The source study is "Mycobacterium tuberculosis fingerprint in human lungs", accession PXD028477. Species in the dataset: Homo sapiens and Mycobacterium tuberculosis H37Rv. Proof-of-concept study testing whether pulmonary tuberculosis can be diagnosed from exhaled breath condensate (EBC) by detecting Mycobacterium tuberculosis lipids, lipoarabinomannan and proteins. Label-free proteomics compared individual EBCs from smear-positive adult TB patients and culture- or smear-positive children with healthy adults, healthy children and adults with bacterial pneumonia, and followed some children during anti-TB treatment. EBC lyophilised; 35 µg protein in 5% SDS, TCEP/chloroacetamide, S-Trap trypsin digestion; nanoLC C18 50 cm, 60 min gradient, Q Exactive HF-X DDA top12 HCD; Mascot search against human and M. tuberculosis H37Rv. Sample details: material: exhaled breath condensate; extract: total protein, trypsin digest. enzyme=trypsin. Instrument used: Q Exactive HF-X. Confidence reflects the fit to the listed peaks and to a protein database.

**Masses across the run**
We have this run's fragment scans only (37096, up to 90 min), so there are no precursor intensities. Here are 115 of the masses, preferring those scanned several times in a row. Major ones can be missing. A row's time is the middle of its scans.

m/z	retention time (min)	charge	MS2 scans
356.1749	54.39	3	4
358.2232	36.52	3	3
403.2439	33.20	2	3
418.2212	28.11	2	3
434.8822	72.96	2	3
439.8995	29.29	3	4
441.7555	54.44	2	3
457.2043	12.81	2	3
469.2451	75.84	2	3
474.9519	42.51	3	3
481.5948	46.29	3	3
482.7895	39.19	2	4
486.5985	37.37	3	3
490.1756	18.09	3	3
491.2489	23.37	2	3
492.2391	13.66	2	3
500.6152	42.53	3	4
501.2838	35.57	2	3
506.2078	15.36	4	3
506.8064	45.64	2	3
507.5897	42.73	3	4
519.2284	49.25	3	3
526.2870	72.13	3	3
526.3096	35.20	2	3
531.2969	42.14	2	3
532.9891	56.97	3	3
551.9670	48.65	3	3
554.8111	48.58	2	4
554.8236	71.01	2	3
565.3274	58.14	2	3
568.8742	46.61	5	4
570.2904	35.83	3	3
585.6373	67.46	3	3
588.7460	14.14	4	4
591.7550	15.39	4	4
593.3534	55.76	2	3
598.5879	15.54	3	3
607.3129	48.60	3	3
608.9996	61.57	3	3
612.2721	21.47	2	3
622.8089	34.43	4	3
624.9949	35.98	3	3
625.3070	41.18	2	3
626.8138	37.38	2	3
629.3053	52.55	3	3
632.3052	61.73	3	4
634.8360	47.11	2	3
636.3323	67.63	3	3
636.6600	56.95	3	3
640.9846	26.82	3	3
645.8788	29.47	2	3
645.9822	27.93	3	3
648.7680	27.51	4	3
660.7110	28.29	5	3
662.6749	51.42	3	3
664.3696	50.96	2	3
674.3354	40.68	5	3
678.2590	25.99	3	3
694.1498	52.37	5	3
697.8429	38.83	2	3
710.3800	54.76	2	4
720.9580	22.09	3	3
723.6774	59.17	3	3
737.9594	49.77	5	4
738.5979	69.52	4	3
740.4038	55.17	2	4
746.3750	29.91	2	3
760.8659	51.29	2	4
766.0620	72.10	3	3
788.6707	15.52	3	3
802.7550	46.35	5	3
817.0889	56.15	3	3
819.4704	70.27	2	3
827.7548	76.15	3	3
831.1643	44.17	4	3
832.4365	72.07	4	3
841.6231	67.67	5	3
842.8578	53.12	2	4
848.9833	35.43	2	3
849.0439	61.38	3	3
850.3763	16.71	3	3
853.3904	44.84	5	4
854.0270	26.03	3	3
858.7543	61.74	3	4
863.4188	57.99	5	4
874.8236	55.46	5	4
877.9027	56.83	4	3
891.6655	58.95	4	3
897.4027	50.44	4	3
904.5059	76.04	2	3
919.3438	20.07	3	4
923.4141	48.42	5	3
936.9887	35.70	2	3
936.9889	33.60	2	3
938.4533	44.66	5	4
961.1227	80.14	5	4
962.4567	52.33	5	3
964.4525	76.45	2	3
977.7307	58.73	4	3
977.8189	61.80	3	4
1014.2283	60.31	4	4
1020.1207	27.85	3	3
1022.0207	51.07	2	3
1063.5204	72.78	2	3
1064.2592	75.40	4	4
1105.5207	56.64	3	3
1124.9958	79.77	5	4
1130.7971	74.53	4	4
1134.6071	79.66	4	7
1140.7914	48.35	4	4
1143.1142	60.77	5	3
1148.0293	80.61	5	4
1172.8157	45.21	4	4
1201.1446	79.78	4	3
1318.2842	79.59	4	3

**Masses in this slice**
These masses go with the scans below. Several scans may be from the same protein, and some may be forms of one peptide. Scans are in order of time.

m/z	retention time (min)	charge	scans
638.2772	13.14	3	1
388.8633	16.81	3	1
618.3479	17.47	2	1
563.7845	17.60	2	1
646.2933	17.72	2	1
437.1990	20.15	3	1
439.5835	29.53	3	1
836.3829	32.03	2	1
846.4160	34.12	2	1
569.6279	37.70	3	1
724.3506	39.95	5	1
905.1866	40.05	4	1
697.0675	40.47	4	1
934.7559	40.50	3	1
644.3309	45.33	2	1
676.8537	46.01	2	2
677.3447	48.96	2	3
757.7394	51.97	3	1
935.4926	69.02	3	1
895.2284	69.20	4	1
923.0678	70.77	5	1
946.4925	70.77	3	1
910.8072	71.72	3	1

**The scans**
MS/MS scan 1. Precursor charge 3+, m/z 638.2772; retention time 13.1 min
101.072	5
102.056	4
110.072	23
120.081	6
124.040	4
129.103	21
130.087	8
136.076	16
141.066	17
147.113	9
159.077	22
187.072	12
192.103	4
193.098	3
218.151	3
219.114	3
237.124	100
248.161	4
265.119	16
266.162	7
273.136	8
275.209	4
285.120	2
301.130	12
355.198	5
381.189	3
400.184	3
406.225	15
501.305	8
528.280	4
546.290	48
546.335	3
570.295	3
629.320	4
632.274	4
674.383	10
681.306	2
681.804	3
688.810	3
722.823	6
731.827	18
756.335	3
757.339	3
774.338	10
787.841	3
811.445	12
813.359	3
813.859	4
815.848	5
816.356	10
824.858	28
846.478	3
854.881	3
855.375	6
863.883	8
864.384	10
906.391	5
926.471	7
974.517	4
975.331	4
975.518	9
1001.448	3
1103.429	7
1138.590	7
Peak annotations: {"147.113": "y1", "248.161": "y2", "546.290": "y5", "674.383": "y6", "811.445": "y7", "406.225": "y7^2+", "926.471": "y8", "570.295": "y10^2+", "774.338": "y11^2+", "824.858": "y12^2+", "906.391": "y13^2+", "265.119": "b2", "129.103": "y1-H2O", "130.087": "y1-NH3", "528.280": "y5-H2O", "815.848": "y12-H2O^2+", "237.124": "a2", "632.274": "prec-H2O^3+", "266.162": "int HK", "381.189": "int DHK", "400.184": "int PSNT", "110.072": "Imm-H", "136.076": "Imm-Y"}
Possible peptides:
#1 TYTC[+305.0682]NVDHKPSNTK, probability 0.85

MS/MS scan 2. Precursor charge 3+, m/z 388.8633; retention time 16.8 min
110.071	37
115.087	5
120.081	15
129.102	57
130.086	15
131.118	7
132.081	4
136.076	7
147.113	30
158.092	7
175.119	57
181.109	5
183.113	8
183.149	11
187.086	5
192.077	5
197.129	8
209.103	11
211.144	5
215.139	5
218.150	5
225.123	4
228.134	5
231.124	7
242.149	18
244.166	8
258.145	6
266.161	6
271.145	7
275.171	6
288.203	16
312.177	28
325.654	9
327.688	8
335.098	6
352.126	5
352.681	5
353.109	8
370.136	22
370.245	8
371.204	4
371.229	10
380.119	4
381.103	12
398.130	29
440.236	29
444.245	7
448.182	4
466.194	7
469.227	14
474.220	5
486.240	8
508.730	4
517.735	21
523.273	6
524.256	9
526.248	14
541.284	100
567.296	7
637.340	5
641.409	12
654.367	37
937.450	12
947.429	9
Peak annotations: {"175.119": "y1", "312.177": "y2", "440.236": "y3", "541.284": "y4", "271.145": "y4^2+", "654.367": "y5", "327.688": "y5^2+", "937.450": "y8", "469.227": "y8^2+", "526.248": "y9^2+", "228.134": "b2", "158.092": "y1-NH3", "523.273": "y4-H2O", "524.256": "y4-NH3", "637.340": "y5-NH3", "517.735": "y9-NH3^2+", "197.129": "int IT-H2O", "215.139": "int IT", "398.130": "int NN[-17.0265]GE", "110.071": "Imm-H"}
Possible peptides:
#1 LNN[-17.0265]GEITQHR, probability 0.70

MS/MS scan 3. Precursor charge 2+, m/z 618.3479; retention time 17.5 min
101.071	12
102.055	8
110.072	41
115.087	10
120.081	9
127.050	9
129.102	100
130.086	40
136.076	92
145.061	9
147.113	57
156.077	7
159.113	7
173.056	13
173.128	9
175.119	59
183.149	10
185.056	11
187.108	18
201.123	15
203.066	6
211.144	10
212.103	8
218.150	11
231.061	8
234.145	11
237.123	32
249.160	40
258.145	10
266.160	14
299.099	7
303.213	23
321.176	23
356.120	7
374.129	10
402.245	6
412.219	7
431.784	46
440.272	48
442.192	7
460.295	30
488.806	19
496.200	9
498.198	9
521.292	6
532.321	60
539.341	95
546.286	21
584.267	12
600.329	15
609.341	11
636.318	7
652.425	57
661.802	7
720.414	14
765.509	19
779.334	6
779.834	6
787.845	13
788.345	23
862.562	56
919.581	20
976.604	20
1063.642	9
Peak annotations: {"175.119": "y1", "303.213": "y2", "440.272": "y3", "539.341": "y4", "652.425": "y5", "765.509": "y6", "862.562": "y7", "431.784": "y7^2+", "919.581": "y8", "460.295": "y8^2+", "976.604": "y9", "488.806": "y9^2+", "1063.642": "y10", "532.321": "y10^2+", "173.056": "b2", "374.129": "b5", "584.267": "b7", "299.099": "b4-H2O", "356.120": "b5-H2O", "145.061": "a2", "609.341": "prec-H2O^2+", "183.149": "int PL-CO", "185.056": "int DS-H2O", "203.066": "int DS", "211.144": "int PL", "212.103": "int GGP", "266.160": "int HK", "110.072": "Imm-H"}
Possible peptides:
#1 GDSGGPLIVHKR, probability 0.99

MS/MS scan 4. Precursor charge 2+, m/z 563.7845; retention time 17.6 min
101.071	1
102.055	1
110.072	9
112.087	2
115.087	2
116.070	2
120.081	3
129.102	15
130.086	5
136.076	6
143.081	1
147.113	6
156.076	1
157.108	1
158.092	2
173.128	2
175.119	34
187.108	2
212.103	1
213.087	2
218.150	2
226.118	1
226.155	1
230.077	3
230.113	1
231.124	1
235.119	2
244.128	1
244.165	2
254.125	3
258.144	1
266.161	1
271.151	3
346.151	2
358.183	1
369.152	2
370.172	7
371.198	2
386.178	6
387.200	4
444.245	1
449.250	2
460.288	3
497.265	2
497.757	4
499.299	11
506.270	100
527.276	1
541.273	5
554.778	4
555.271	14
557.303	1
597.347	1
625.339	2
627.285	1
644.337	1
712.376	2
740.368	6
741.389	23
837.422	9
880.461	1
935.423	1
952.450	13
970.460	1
Peak annotations: {"175.119": "y1", "387.200": "y3", "557.303": "y5", "644.337": "y6", "741.389": "y7", "371.198": "y7^2+", "449.250": "y8^2+", "506.270": "y9^2+", "230.077": "b2", "386.178": "b3", "627.285": "b6", "740.368": "b7", "837.422": "b8", "952.450": "b9", "157.108": "y1-H2O", "158.092": "y1-NH3", "370.172": "y3-NH3", "880.461": "y8-NH3", "497.265": "y9-H2O^2+", "497.757": "y9-NH3^2+", "369.152": "b3-NH3", "935.423": "b9-NH3", "358.183": "a3", "712.376": "a7", "554.778": "prec-H2O^2+", "555.271": "prec-NH3^2+", "213.087": "int PD", "258.144": "int SGI", "271.151": "int NR", "112.087": "Imm-R-NH3"}
Possible peptides:
#1 N[+0.9840]NRPSGIPDR, probability 0.95

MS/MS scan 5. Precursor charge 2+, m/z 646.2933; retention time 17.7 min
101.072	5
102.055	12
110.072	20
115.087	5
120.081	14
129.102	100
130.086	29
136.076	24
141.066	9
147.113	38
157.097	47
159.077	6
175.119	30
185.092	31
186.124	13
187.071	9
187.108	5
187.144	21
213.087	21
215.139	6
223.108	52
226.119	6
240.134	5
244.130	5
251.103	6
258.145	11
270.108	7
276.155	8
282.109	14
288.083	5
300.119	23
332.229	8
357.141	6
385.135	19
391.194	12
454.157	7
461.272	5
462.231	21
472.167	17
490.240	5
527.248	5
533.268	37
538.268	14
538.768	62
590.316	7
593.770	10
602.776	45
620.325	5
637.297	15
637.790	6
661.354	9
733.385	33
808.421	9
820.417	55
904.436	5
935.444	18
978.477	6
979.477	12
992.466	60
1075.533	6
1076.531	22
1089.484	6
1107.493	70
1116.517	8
Peak annotations: {"175.119": "y1", "391.194": "y3", "462.231": "y4", "533.268": "y5", "733.385": "y7", "820.417": "y8", "935.444": "y9", "992.466": "y10", "1107.493": "y11", "602.776": "y12^2+", "185.092": "b2", "300.119": "b3", "357.141": "b4", "472.167": "b5", "1089.484": "y11-H2O", "593.770": "y12-H2O^2+", "282.109": "b3-H2O", "454.157": "b5-H2O", "157.097": "a2", "141.066": "int AS-H2O", "159.077": "int AS", "213.087": "int PD", "270.108": "int PDG", "288.083": "int DGD", "385.135": "int PDGD", "102.055": "Imm-E"}
Possible peptides:
#1 SPDGDSSLAASER, probability 0.99

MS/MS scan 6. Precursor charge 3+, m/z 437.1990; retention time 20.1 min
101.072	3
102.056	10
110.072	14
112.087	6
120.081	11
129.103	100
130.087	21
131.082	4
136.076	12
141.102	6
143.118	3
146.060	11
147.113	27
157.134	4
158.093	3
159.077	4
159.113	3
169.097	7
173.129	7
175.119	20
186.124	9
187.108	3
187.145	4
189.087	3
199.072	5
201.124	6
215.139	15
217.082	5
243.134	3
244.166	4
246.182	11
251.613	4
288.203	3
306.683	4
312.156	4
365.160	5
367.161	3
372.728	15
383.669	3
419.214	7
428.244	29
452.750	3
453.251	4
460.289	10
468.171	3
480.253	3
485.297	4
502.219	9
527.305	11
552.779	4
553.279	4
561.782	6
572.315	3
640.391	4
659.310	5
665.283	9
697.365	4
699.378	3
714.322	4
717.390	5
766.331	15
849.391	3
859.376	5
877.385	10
Peak annotations: {"175.119": "y1", "365.160": "y3", "502.219": "y4", "251.613": "y4^2+", "665.283": "y5", "766.331": "y6", "383.669": "y6^2+", "243.134": "b2", "158.093": "y1-NH3", "215.139": "a2", "102.056": "Imm-E", "110.072": "Imm-H", "112.087": "Imm-R-NH3", "136.076": "Imm-Y"}
Possible peptides:
#1 LEDSVTYHCSR, probability 0.99

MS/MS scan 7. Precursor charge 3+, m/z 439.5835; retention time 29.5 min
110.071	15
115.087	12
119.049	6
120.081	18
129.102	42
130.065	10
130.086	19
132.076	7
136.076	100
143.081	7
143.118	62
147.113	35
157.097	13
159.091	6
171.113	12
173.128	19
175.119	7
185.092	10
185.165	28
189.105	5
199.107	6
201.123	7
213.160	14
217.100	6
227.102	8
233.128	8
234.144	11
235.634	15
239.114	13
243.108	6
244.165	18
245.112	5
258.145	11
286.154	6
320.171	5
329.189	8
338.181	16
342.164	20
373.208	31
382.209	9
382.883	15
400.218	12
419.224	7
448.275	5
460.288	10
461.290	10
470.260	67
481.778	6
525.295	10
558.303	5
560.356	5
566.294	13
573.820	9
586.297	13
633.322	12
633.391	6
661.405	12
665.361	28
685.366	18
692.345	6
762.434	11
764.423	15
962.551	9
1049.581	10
Peak annotations: {"147.113": "y1", "234.144": "y2", "448.275": "y4", "633.391": "y5", "762.434": "y6", "962.551": "y8", "481.778": "y8^2+", "1049.581": "y9", "525.295": "y9^2+", "573.820": "y10^2+", "382.883": "y10^3+", "171.113": "b2", "129.102": "y1-H2O", "130.086": "y1-NH3", "373.208": "y6-NH3^2+", "143.118": "a2"}
Possible peptides:
#1 GLPSSIEK[+57.0215]TISK, probability 0.90

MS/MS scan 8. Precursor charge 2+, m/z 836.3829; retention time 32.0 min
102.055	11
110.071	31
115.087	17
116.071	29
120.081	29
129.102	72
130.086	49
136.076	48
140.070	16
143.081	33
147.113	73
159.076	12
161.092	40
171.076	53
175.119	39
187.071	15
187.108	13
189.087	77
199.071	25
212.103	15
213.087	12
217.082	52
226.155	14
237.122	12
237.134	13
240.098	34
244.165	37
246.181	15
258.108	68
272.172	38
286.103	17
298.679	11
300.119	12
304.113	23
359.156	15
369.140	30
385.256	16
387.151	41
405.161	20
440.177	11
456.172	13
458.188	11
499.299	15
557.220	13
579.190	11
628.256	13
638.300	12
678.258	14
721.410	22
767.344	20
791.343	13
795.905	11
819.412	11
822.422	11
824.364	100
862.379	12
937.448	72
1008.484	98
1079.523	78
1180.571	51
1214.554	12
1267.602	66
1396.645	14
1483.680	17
Peak annotations: {"147.113": "y1", "246.181": "y2", "767.344": "y4", "824.364": "y5", "937.448": "y6", "1008.484": "y7", "1079.523": "y8", "1180.571": "y9", "1267.602": "y10", "1396.645": "y11", "1483.680": "y12", "189.087": "b2", "405.161": "b4", "129.102": "y1-H2O", "130.086": "y1-NH3", "171.076": "b2-H2O", "258.108": "b3-H2O", "387.151": "b4-H2O", "161.092": "a2", "115.087": "int AA-CO", "143.081": "int AA", "199.071": "int SE-H2O", "217.082": "int SE", "286.103": "int SES-H2O", "304.113": "int SES", "579.190": "int LGC[+305.0682]", "678.258": "int GC[+305.0682]LV", "102.055": "Imm-E"}
Possible peptides:
#1 STSESTAALGC[+305.0682]LVK, probability 0.85

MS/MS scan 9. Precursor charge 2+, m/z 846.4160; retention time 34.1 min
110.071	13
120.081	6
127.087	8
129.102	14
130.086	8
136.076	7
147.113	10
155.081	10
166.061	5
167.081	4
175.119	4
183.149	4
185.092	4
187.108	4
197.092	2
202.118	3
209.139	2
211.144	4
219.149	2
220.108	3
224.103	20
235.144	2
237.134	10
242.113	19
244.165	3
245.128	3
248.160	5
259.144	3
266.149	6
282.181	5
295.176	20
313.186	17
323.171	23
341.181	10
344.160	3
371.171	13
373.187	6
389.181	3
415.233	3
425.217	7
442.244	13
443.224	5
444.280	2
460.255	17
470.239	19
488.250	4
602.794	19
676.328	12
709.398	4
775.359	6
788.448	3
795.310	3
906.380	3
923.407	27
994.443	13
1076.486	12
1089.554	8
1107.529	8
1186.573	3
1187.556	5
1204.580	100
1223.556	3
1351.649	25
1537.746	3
Peak annotations: {"923.407": "y8", "994.443": "y9", "1107.529": "y10", "1204.580": "y11", "602.794": "y11^2+", "1351.649": "y12", "676.328": "y12^2+", "1537.746": "y14", "155.081": "b2", "242.113": "b3", "341.181": "b4", "488.250": "b5", "906.380": "y8-NH3", "1186.573": "y11-H2O", "1187.556": "y11-NH3", "224.103": "b3-H2O", "323.171": "b4-H2O", "470.239": "b5-H2O", "127.087": "a2", "120.081": "Imm-F"}
Possible peptides:
#1 GPSVFPLAPC[+57.0215]SRSTSE, probability 0.90

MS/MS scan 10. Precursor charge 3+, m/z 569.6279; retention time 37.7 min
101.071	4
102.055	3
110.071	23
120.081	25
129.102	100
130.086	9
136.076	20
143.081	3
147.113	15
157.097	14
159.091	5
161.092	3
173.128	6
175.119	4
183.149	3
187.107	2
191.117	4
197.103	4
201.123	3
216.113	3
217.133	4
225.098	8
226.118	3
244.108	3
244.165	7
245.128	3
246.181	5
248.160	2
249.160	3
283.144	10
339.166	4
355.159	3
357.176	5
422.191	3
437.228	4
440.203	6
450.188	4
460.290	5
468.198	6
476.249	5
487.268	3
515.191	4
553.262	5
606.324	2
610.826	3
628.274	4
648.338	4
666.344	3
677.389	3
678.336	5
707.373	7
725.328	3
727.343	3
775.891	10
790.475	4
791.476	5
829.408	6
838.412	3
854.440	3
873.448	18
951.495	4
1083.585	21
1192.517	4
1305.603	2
Peak annotations: {"147.113": "y1", "246.181": "y2", "648.338": "y5", "873.448": "y7", "437.228": "y7^2+", "1083.585": "y9", "610.826": "y10^2+", "775.891": "y13^2+", "157.097": "b2", "130.086": "y1-NH3", "129.102": "a2", "197.103": "int SH-CO", "216.113": "int GW-CO", "225.098": "int SH", "226.118": "int PQ", "244.108": "int GW", "468.198": "int GWSH", "515.191": "int PQC[+57.0215]E", "628.274": "int PQC[+57.0215]EI", "725.328": "int PLPQC[+57.0215]E", "727.343": "int PQC[+57.0215]EIV", "101.071": "Imm-Q", "102.055": "Imm-E", "110.071": "Imm-H", "159.091": "Imm-W"}
Possible peptides:
#1 GVGWSHPLPQC[+57.0215]EIVK, probability 0.99

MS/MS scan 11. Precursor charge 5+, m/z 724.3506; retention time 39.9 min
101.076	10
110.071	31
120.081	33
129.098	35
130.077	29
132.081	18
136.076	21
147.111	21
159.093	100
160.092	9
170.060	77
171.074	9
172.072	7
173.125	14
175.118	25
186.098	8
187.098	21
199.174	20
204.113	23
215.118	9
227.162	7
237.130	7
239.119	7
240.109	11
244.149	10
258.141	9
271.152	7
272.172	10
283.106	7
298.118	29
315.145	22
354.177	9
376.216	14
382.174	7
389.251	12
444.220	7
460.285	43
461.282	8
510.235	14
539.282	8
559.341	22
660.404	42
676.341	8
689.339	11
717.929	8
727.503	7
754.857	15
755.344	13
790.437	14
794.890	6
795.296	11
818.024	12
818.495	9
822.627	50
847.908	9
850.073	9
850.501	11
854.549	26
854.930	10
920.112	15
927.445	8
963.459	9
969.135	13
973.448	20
Peak annotations: {"147.111": "y1", "376.216": "y3", "539.282": "y4", "676.341": "y5", "927.445": "y7", "689.339": "y11^2+", "258.141": "y2-NH3", "110.071": "Imm-H", "120.081": "Imm-F", "136.076": "Imm-Y", "159.093": "Imm-W"}
Possible peptides:
#1 LTVDKSRWQEGNVFSC[+57.0215]SVM[+15.9949]HEALHNHYTQK, probability 0.40
#2 LTVDKSRWQQGNVFSC[+57.0215]SVM[+15.9949]HEALHNHYTQK at M+1, probability 0.15
#3 LTVDKSRW[+15.9949]QEGNVFSC[+57.0215]SVMHEALHNHYTQK, probability 0.05

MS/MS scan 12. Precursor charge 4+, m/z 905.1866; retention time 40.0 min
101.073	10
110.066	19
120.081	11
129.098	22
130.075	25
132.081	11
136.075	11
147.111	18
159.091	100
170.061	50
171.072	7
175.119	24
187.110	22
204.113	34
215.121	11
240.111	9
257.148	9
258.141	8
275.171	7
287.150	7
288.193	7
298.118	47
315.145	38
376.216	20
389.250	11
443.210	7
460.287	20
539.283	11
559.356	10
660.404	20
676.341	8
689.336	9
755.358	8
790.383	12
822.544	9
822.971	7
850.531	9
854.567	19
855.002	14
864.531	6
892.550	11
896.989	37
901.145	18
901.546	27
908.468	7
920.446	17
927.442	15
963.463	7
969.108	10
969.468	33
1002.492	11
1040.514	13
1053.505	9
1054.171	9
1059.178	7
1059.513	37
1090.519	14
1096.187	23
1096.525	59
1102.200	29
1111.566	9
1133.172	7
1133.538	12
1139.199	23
Peak annotations: {"147.111": "y1", "275.171": "y2", "376.216": "y3", "539.283": "y4", "676.341": "y5", "790.383": "y6", "927.442": "y7", "1040.514": "y8", "1111.566": "y9", "689.336": "y11^2+", "258.141": "y2-NH3", "120.081": "Imm-F", "136.075": "Imm-Y", "159.091": "Imm-W"}
Possible peptides:
#1 LTVDKSRWQEGNVFSC[+57.0215]SVM[+15.9949]HEALHNHYTQK, probability 0.65
#2 LTVDKSRWQQGNVFSC[+57.0215]SVM[+15.9949]HEALHNHYTQK at M+1, probability 0.25

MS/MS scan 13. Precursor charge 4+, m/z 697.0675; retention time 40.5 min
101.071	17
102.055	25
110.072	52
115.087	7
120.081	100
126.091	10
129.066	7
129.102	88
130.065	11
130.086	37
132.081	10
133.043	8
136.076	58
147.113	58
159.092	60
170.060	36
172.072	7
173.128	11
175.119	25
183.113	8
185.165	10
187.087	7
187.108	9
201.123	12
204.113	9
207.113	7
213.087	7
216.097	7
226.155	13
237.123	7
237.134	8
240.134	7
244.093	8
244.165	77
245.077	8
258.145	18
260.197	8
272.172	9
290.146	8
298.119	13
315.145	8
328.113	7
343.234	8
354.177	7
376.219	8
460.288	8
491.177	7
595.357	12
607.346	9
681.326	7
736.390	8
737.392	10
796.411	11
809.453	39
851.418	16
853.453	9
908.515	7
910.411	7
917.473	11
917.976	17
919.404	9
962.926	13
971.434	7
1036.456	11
Peak annotations: {"147.113": "y1", "376.219": "y3", "910.411": "y7", "919.404": "y15^2+", "962.926": "y16^2+", "1036.456": "y17^2+", "315.145": "b2", "129.102": "y1-H2O", "130.086": "y1-NH3", "258.145": "y2-NH3", "298.119": "b2-NH3", "101.071": "Imm-Q", "102.055": "Imm-E", "110.072": "Imm-H", "120.081": "Imm-F", "133.043": "Imm-C(cam)", "136.076": "Imm-Y", "159.092": "Imm-W"}
Possible peptides:
#1 WQEGNVFSC[+57.0215]SVMHEALHN[-17.0265]HYTQK, probability 0.30
#2 WQEGNVFSC[+57.0215]SVMHEALHNHYTQ[-17.0265]K, probability 0.05

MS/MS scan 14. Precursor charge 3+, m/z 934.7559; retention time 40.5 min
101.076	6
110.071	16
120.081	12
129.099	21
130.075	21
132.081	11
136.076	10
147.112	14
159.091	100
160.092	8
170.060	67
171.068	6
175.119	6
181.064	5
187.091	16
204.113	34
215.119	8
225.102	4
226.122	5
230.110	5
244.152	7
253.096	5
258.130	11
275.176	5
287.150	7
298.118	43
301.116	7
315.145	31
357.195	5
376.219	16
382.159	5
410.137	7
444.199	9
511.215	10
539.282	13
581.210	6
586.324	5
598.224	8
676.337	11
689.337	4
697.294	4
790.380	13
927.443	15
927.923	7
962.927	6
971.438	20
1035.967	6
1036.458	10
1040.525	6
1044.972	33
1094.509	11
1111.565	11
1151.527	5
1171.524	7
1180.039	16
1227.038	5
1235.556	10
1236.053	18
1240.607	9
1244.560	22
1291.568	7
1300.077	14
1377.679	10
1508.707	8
Peak annotations: {"147.112": "y1", "376.219": "y3", "539.282": "y4", "676.337": "y5", "790.380": "y6", "927.443": "y7", "1040.525": "y8", "1111.565": "y9", "1240.607": "y10", "689.337": "y11^2+", "1508.707": "y12", "927.923": "y15^2+", "971.438": "y16^2+", "1044.972": "y17^2+", "1094.509": "y18^2+", "1151.527": "y19^2+", "1180.039": "y20^2+", "1244.560": "y21^2+", "315.145": "b2", "962.927": "y16-NH3^2+", "1035.967": "y17-H2O^2+", "1036.458": "y17-NH3^2+", "1171.524": "y20-NH3^2+", "1235.556": "y21-H2O^2+", "1236.053": "y21-NH3^2+", "1300.077": "y22-NH3^2+", "298.118": "b2-NH3", "598.224": "b5-NH3", "697.294": "b6-NH3", "287.150": "a2", "301.116": "int EGN", "110.071": "Imm-H", "120.081": "Imm-F", "136.076": "Imm-Y", "159.091": "Imm-W"}
Possible peptides:
#1 WQEGNVFSC[+57.0215]SVMHEALHNHYTQK, probability 0.99

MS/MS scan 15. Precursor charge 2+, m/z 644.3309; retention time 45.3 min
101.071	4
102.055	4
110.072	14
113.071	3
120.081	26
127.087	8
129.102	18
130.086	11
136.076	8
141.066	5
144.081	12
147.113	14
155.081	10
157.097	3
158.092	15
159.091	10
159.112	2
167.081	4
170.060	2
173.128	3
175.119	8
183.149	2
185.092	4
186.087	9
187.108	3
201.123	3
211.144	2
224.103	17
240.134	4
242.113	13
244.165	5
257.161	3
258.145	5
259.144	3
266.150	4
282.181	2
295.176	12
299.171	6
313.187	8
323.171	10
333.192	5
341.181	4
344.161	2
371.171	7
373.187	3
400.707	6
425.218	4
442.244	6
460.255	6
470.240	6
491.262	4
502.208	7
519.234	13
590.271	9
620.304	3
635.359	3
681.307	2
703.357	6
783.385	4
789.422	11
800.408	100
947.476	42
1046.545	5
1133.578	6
Compared with scan 9, this peptide measures about 404.17 Da lighter. The peaks in common include scan 9's b2, b3 and b4. Moved by the same mass, divided by the ion's charge: scan 9's y8 to 519.234 (y4 here), y9 to 590.271 (y5 here), y10 to 703.357 (y6 here), y11 to 800.408 (y7 here), y11^2+ to 400.707 (y7^2+ here).
Peak annotations: {"175.119": "y1", "519.234": "y4", "590.271": "y5", "703.357": "y6", "800.408": "y7", "400.707": "y7^2+", "947.476": "y8", "1046.545": "y9", "1133.578": "y10", "155.081": "b2", "242.113": "b3", "341.181": "b4", "158.092": "y1-NH3", "502.208": "y4-NH3", "783.385": "y7-NH3", "224.103": "b3-H2O", "323.171": "b4-H2O", "470.240": "b5-H2O", "127.087": "a2", "313.187": "a4", "157.097": "int PS-CO", "159.112": "int SV-CO", "167.081": "int PS-H2O", "183.149": "int PL-CO", "185.092": "int PS", "187.108": "int SV", "211.144": "int PL", "282.181": "int PLA", "120.081": "Imm-F"}
Possible peptides:
#1 GPSVFPLAPC[+57.0215]SR, probability 0.99

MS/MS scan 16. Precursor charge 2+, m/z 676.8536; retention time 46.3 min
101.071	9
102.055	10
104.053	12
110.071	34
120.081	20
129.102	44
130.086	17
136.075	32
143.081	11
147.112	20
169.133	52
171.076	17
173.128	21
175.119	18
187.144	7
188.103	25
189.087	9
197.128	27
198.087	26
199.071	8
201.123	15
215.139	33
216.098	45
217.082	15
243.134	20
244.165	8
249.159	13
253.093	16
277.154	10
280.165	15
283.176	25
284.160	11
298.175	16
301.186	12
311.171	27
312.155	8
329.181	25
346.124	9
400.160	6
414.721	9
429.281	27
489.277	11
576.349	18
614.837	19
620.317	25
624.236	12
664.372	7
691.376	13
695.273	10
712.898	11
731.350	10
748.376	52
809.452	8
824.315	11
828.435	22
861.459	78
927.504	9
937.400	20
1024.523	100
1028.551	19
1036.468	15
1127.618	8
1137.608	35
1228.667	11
Peak annotations: {"175.119": "y1", "489.277": "y4", "620.317": "y5", "748.376": "y6", "861.459": "y7", "1024.523": "y8", "1137.608": "y9", "216.098": "b2", "329.181": "b3", "731.350": "y6-NH3", "198.087": "b2-H2O", "199.071": "b2-NH3", "311.171": "b3-H2O", "312.155": "b3-NH3", "188.103": "a2", "301.186": "a3", "173.128": "int SL-CO", "187.144": "int TL-CO", "197.128": "int TL-H2O", "201.123": "int SL", "215.139": "int TL", "249.159": "int LY-CO", "277.154": "int LY", "101.071": "Imm-Q", "104.053": "Imm-M", "136.075": "Imm-Y"}
Possible peptides:
#1 NTLYLQMNSLR, probability 0.99
Looks chimeric with: LESEETMVLEAHDAQGDVPVTVTVHDFPGKK, charge 5, m/z 676.54; its peaks: y1 147.112, b2 243.134, y4 429.281, y5 576.349, y6 691.376, y7 828.435, y8 927.504, y9 1028.551, y10 1127.618, y11 1228.667

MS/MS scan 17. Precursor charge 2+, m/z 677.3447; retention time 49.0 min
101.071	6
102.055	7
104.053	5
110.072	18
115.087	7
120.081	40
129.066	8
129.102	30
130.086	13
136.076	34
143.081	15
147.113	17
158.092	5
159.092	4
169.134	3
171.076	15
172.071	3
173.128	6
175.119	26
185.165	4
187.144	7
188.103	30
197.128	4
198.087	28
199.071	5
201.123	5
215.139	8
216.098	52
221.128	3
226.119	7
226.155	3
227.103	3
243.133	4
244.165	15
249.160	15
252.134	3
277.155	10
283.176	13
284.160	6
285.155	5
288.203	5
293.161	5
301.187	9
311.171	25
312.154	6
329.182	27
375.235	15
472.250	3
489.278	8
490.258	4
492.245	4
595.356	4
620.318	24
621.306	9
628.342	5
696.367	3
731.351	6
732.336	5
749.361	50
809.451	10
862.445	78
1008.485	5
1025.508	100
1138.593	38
Against scan 16, this peptide measures about 0.98 Da heavier. Recurring here: scan 16's b2, b3, y1, y4 and y5. Shifted by that mass: that scan's y6 to 749.361, y7 to 862.445, y8 to 1025.508, y9 to 1138.593.
Peak annotations: {"175.119": "y1", "288.203": "y2", "375.235": "y3", "489.278": "y4", "620.318": "y5", "749.361": "y6", "862.445": "y7", "1025.508": "y8", "1138.593": "y9", "216.098": "b2", "329.182": "b3", "492.245": "b4", "158.092": "y1-NH3", "472.250": "y4-NH3", "731.351": "y6-H2O", "732.336": "y6-NH3", "1008.485": "y8-NH3", "198.087": "b2-H2O", "199.071": "b2-NH3", "311.171": "b3-H2O", "312.154": "b3-NH3", "188.103": "a2", "301.187": "a3", "173.128": "int SL-CO", "187.144": "int TL-CO", "197.128": "int TL-H2O", "201.123": "int SL", "215.139": "int TL", "243.133": "int LQ[+0.9840]", "249.160": "int LY-CO", "277.155": "int LY", "104.053": "Imm-M", "136.076": "Imm-Y"}
Possible peptides:
#1 NTLYLQ[+0.9840]MNSLR, probability 0.85
#2 NTLYLQMN[+0.9840]SLR, probability 0.10

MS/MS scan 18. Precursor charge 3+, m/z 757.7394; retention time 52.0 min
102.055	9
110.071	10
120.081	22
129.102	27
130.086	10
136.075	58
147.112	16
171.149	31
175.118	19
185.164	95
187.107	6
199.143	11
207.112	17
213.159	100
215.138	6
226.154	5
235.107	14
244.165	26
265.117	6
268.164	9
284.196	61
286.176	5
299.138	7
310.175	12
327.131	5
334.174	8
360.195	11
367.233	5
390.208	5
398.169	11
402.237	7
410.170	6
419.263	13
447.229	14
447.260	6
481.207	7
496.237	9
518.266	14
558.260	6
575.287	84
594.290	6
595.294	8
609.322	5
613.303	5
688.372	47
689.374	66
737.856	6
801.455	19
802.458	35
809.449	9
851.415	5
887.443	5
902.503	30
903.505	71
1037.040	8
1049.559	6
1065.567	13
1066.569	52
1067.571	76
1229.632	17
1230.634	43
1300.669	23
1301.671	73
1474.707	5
Peak annotations: {"147.112": "y1", "310.175": "y2", "496.237": "y3", "1474.707": "y11", "737.856": "y11^2+", "887.443": "y14^2+", "1037.040": "y17^2+", "199.143": "b2", "286.176": "b3", "129.102": "y1-H2O", "130.086": "y1-NH3", "268.164": "b3-H2O", "367.233": "b4-H2O", "171.149": "a2", "110.071": "Imm-H", "136.075": "Imm-Y"}
Possible peptides:
#1 VVSVLTVVHQDWLNGKE[+57.0215]YK, probability 0.15
#2 VVSVLTVVHQDWLNGK[+57.0215]EYK, probability 0.15
#3 VVSVLTVVH[+57.0215]QDWLNGKEYK, probability 0.10

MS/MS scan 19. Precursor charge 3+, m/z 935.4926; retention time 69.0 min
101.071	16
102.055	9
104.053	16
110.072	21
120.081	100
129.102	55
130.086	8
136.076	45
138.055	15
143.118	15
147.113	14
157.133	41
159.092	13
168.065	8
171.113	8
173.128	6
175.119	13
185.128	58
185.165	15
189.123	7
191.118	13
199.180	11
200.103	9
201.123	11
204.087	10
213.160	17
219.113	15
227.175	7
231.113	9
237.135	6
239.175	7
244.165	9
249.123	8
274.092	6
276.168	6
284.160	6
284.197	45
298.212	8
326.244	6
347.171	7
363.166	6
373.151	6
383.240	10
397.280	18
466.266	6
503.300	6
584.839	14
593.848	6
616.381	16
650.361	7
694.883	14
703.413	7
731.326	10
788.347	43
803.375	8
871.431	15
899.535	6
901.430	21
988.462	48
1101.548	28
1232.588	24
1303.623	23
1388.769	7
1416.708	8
Peak annotations: {"175.119": "y1", "276.168": "y2", "731.326": "y6", "788.347": "y7", "901.430": "y8", "988.462": "y9", "1101.548": "y10", "1232.588": "y11", "1303.623": "y12", "1416.708": "y13", "503.300": "b4", "616.381": "b5", "703.413": "b6", "899.535": "b8", "593.848": "b11^2+", "1388.769": "b13", "694.883": "b13^2+", "584.839": "b11-H2O^2+", "650.361": "b12-H2O^2+", "143.118": "int LG-CO", "157.133": "int AL-CO", "171.113": "int LG", "173.128": "int IS-CO", "185.128": "int AL", "201.123": "int IS", "284.160": "int SPV", "104.053": "Imm-M", "110.072": "Imm-H", "120.081": "Imm-F"}
Possible peptides:
#1 KNIFISPVSISMALAMLSLGTC[+57.0215]GHTR, probability 0.99

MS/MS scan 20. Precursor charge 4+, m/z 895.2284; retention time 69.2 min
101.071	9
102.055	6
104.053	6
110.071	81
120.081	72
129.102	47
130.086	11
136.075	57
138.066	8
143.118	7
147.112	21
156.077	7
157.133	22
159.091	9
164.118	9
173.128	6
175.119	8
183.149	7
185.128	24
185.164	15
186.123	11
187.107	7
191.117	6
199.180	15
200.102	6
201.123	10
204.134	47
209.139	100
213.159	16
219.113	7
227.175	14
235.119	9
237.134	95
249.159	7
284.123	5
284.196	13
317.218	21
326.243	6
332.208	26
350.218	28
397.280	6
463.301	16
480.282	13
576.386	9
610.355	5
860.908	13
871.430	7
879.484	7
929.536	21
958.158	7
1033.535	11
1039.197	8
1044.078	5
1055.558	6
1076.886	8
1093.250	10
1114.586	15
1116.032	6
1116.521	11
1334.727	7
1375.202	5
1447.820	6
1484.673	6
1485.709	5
Peak annotations: {"147.112": "y1", "204.134": "y2", "317.218": "y3", "480.282": "y4", "610.355": "y10^2+", "1334.727": "y11", "1447.820": "y12", "929.536": "y16^2+", "1044.078": "y19^2+", "1039.197": "y28^3+", "1076.886": "y29^3+", "1114.586": "y30^3+", "237.134": "b2", "350.218": "b3", "463.301": "b4", "576.386": "b5", "860.908": "b16^2+", "958.158": "b26^3+", "1033.535": "b28^3+", "129.102": "y1-H2O", "130.086": "y1-NH3", "186.123": "y2-H2O", "187.107": "y2-NH3", "332.208": "b3-H2O", "209.139": "a2", "173.128": "int TV-CO", "185.164": "int VI-CO", "199.180": "int II-CO", "201.123": "int TV", "213.159": "int VI", "227.175": "int II", "326.243": "int VII", "102.055": "Imm-E", "104.053": "Imm-M", "110.071": "Imm-H", "136.075": "Imm-Y"}
Possible peptides:
#1 HVIILM[+15.9949]TDGLHNMGGDPITVIDEIRDLLYIGK, probability 0.55
#2 HVIILMTDGLHNM[+15.9949]GGDPITVIDEIRDLLYIGK, probability 0.35

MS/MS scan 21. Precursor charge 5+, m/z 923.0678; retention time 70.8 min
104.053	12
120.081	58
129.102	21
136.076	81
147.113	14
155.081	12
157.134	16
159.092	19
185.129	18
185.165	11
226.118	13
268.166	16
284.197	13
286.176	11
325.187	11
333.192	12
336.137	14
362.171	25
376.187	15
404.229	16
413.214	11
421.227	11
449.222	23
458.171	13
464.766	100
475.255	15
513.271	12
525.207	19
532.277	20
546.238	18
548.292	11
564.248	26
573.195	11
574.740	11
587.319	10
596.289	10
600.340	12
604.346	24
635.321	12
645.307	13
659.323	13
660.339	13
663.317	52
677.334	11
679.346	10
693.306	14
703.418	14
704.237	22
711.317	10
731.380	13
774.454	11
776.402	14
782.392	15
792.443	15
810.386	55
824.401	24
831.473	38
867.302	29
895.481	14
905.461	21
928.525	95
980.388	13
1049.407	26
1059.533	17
Peak annotations: {"147.113": "y1", "325.187": "y8^3+", "635.321": "b6", "129.102": "y1-H2O", "104.053": "Imm-M", "120.081": "Imm-F", "136.076": "Imm-Y"}
Possible peptides:
#1 MTFVGVTQHTSTM[+15.9949]TDPFLGSEALAAGVLTPYELRSRYVALHK, probability 0.35

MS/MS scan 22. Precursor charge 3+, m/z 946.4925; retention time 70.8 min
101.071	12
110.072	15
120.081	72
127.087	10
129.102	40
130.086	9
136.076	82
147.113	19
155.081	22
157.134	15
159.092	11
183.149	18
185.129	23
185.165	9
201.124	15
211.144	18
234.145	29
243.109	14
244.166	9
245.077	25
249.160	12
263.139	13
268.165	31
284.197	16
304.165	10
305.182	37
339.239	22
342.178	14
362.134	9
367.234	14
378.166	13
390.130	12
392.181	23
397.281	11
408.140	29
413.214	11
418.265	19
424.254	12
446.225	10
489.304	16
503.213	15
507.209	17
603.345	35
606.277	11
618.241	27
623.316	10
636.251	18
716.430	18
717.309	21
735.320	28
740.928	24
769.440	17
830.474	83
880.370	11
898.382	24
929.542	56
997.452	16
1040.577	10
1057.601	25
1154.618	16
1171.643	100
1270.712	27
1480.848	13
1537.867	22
Peak annotations: {"147.113": "y1", "234.145": "y2", "305.182": "y3", "418.265": "y4", "489.304": "y5", "603.345": "y6", "716.430": "y7", "830.474": "y8", "929.542": "y9", "1057.601": "y10", "1171.643": "y11", "1270.712": "y12", "1480.848": "y14", "740.928": "y14^2+", "1537.867": "y15", "769.440": "y15^2+", "245.077": "b2", "408.140": "b3", "636.251": "b5", "735.320": "b6", "898.382": "b7", "997.452": "b8", "129.102": "y1-H2O", "130.086": "y1-NH3", "201.124": "y4-NH3^2+", "1040.577": "y10-NH3", "1154.618": "y11-NH3", "390.130": "b3-H2O", "503.213": "b4-H2O", "618.241": "b5-H2O", "717.309": "b6-H2O", "880.370": "b7-H2O", "127.087": "int GP-CO", "155.081": "int GP", "157.134": "int AL-CO", "183.149": "int PL-CO", "185.129": "int AL", "211.144": "int PL", "243.109": "int NQ", "263.139": "int VY", "268.165": "int GPL", "304.165": "int VFG", "342.178": "int VNQ", "367.234": "int VGPL", "378.166": "int DVY", "392.181": "int DYL", "413.214": "int NINA", "424.254": "int PLVN", "507.209": "int DYLD", "101.071": "Imm-Q", "120.081": "Imm-F", "136.076": "Imm-Y"}
Possible peptides:
#1 EDYLDVYVFGVGPLVNQVNINALASK, probability 0.99

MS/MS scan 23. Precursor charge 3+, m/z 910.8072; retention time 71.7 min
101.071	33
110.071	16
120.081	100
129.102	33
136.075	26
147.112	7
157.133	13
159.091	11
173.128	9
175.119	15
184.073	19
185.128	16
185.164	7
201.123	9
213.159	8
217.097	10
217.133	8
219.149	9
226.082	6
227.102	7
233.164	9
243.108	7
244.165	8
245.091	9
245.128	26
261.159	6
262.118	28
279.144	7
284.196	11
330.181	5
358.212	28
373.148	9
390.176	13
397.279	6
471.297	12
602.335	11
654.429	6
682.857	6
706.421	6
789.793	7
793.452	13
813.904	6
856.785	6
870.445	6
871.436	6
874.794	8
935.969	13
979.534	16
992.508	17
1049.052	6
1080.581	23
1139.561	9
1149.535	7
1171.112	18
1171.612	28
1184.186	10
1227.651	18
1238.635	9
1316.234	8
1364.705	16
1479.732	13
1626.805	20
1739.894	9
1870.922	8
Peak annotations: {"175.119": "y1", "706.421": "y6", "793.452": "y7", "979.534": "y8", "1080.581": "y9", "1227.651": "y10", "1364.705": "y11", "682.857": "y11^2+", "1479.732": "y12", "1626.805": "y13", "813.904": "y13^2+", "1739.894": "y14", "870.445": "y14^2+", "1870.922": "y15", "935.969": "y15^2+", "992.508": "y16^2+", "1049.052": "y17^2+", "1171.112": "y19^2+", "262.118": "b2", "390.176": "b3", "245.091": "b2-NH3", "373.148": "b3-NH3", "157.133": "int LA-CO", "173.128": "int SL-CO", "185.128": "int LA", "201.123": "int SL", "217.133": "int PF-CO", "233.164": "int FI-CO", "243.108": "int NQ", "245.128": "int PF", "261.159": "int FI", "358.212": "int PFI", "471.297": "int PFII", "602.335": "int PFIIM", "101.071": "Imm-Q", "110.071": "Imm-H", "120.081": "Imm-F", "159.091": "Imm-W", "1171.612": "y19^2+ M+1"}
Possible peptides:
#1 FNQPFIIMIFDHFTWSSLFLAR, probability 0.90

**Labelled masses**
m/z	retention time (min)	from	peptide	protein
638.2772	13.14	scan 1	TYTC[+305.0682]NVDHKPSNTK	IGHG2 (or a close relative)
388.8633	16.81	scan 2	LNN[-17.0265]GEITQHR (uncertain)	C4BPA, if the peptide is right
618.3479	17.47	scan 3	GDSGGPLIVHKR	CFB
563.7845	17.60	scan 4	N[+0.9840]NRPSGIPDR	IGLV3-19
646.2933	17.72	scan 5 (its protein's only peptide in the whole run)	SPDGDSSLAASER	MBL2 (rests on one peptide)
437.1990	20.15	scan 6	LEDSVTYHCSR	CFB
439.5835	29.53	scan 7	GLPSSIEK[+57.0215]TISK	IGHG4
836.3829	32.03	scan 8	STSESTAALGC[+305.0682]LVK	IGHG2 (or a close relative)
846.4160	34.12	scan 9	GPSVFPLAPC[+57.0215]SRSTSE	IGHG2 (or a close relative)
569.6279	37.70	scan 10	GVGWSHPLPQC[+57.0215]EIVK	C4BPA
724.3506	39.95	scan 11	LTVDKSRWQEGNVFSC[+57.0215]SVM[+15.9949]HEALHNHYTQK (only a guess)	IGHG4, if the peptide is right
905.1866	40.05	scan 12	LTVDKSRWQEGNVFSC[+57.0215]SVM[+15.9949]HEALHNHYTQK (uncertain)	IGHG4, if the peptide is right
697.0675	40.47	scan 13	WQEGNVFSC[+57.0215]SVMHEALHN[-17.0265]HYTQK (only a guess)	IGHG4, if the peptide is right
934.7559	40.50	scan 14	WQEGNVFSC[+57.0215]SVMHEALHNHYTQK	IGHG4
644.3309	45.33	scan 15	GPSVFPLAPC[+57.0215]SR	IGHG2 (or a close relative)
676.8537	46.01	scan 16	NTLYLQMNSLR	IGHV3-74 (or a close relative)
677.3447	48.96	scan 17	NTLYLQ[+0.9840]MNSLR (site uncertain)	IGHV3-74 (or a close relative)
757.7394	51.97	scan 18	VVSVLTVVHQDWLNGKE[+57.0215]YK (only a guess)	IGHG2, if the peptide is right
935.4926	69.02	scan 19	KNIFISPVSISMALAMLSLGTC[+57.0215]GHTR	SERPINA6
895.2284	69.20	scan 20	HVIILM[+15.9949]TDGLHNMGGDPITVIDEIRDLLYIGK (site uncertain)	CFB
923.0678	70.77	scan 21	MTFVGVTQHTSTM[+15.9949]TDPFLGSEALAAGVLTPYELRSRYVALHK (only a guess)	-
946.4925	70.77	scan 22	EDYLDVYVFGVGPLVNQVNINALASK	CFB
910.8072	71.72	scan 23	FNQPFIIMIFDHFTWSSLFLAR	SERPINA6

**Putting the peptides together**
- Scans 1, 8, 9 and 15: 4 peptides of Immunoglobulin heavy constant gamma 2 (IGHG2, P01859). These scans cover residues 5-30 and 80-93 of its 395 residues. Each could also come from a close relative. Scan 18 may belong here too.
- Scans 3, 6, 20 and 22: 4 peptides of Complement factor B (CFB, P00751). These scans cover residues 183-193, 382-413, 420-445 and 697-708 of its 764 residues.
- Scans 7 and 14: 2 peptides of Immunoglobulin heavy constant gamma 4 (IGHG4, P01861). These scans cover residues 207-218 and 297-319 of its 396 residues. Scans 11, 12 and 13 may belong here too.
- Scans 19 and 23: 2 peptides of Corticosteroid-binding globulin (SERPINA6, P08185). These scans cover residues 61-86 and 379-400 of its 405 residues.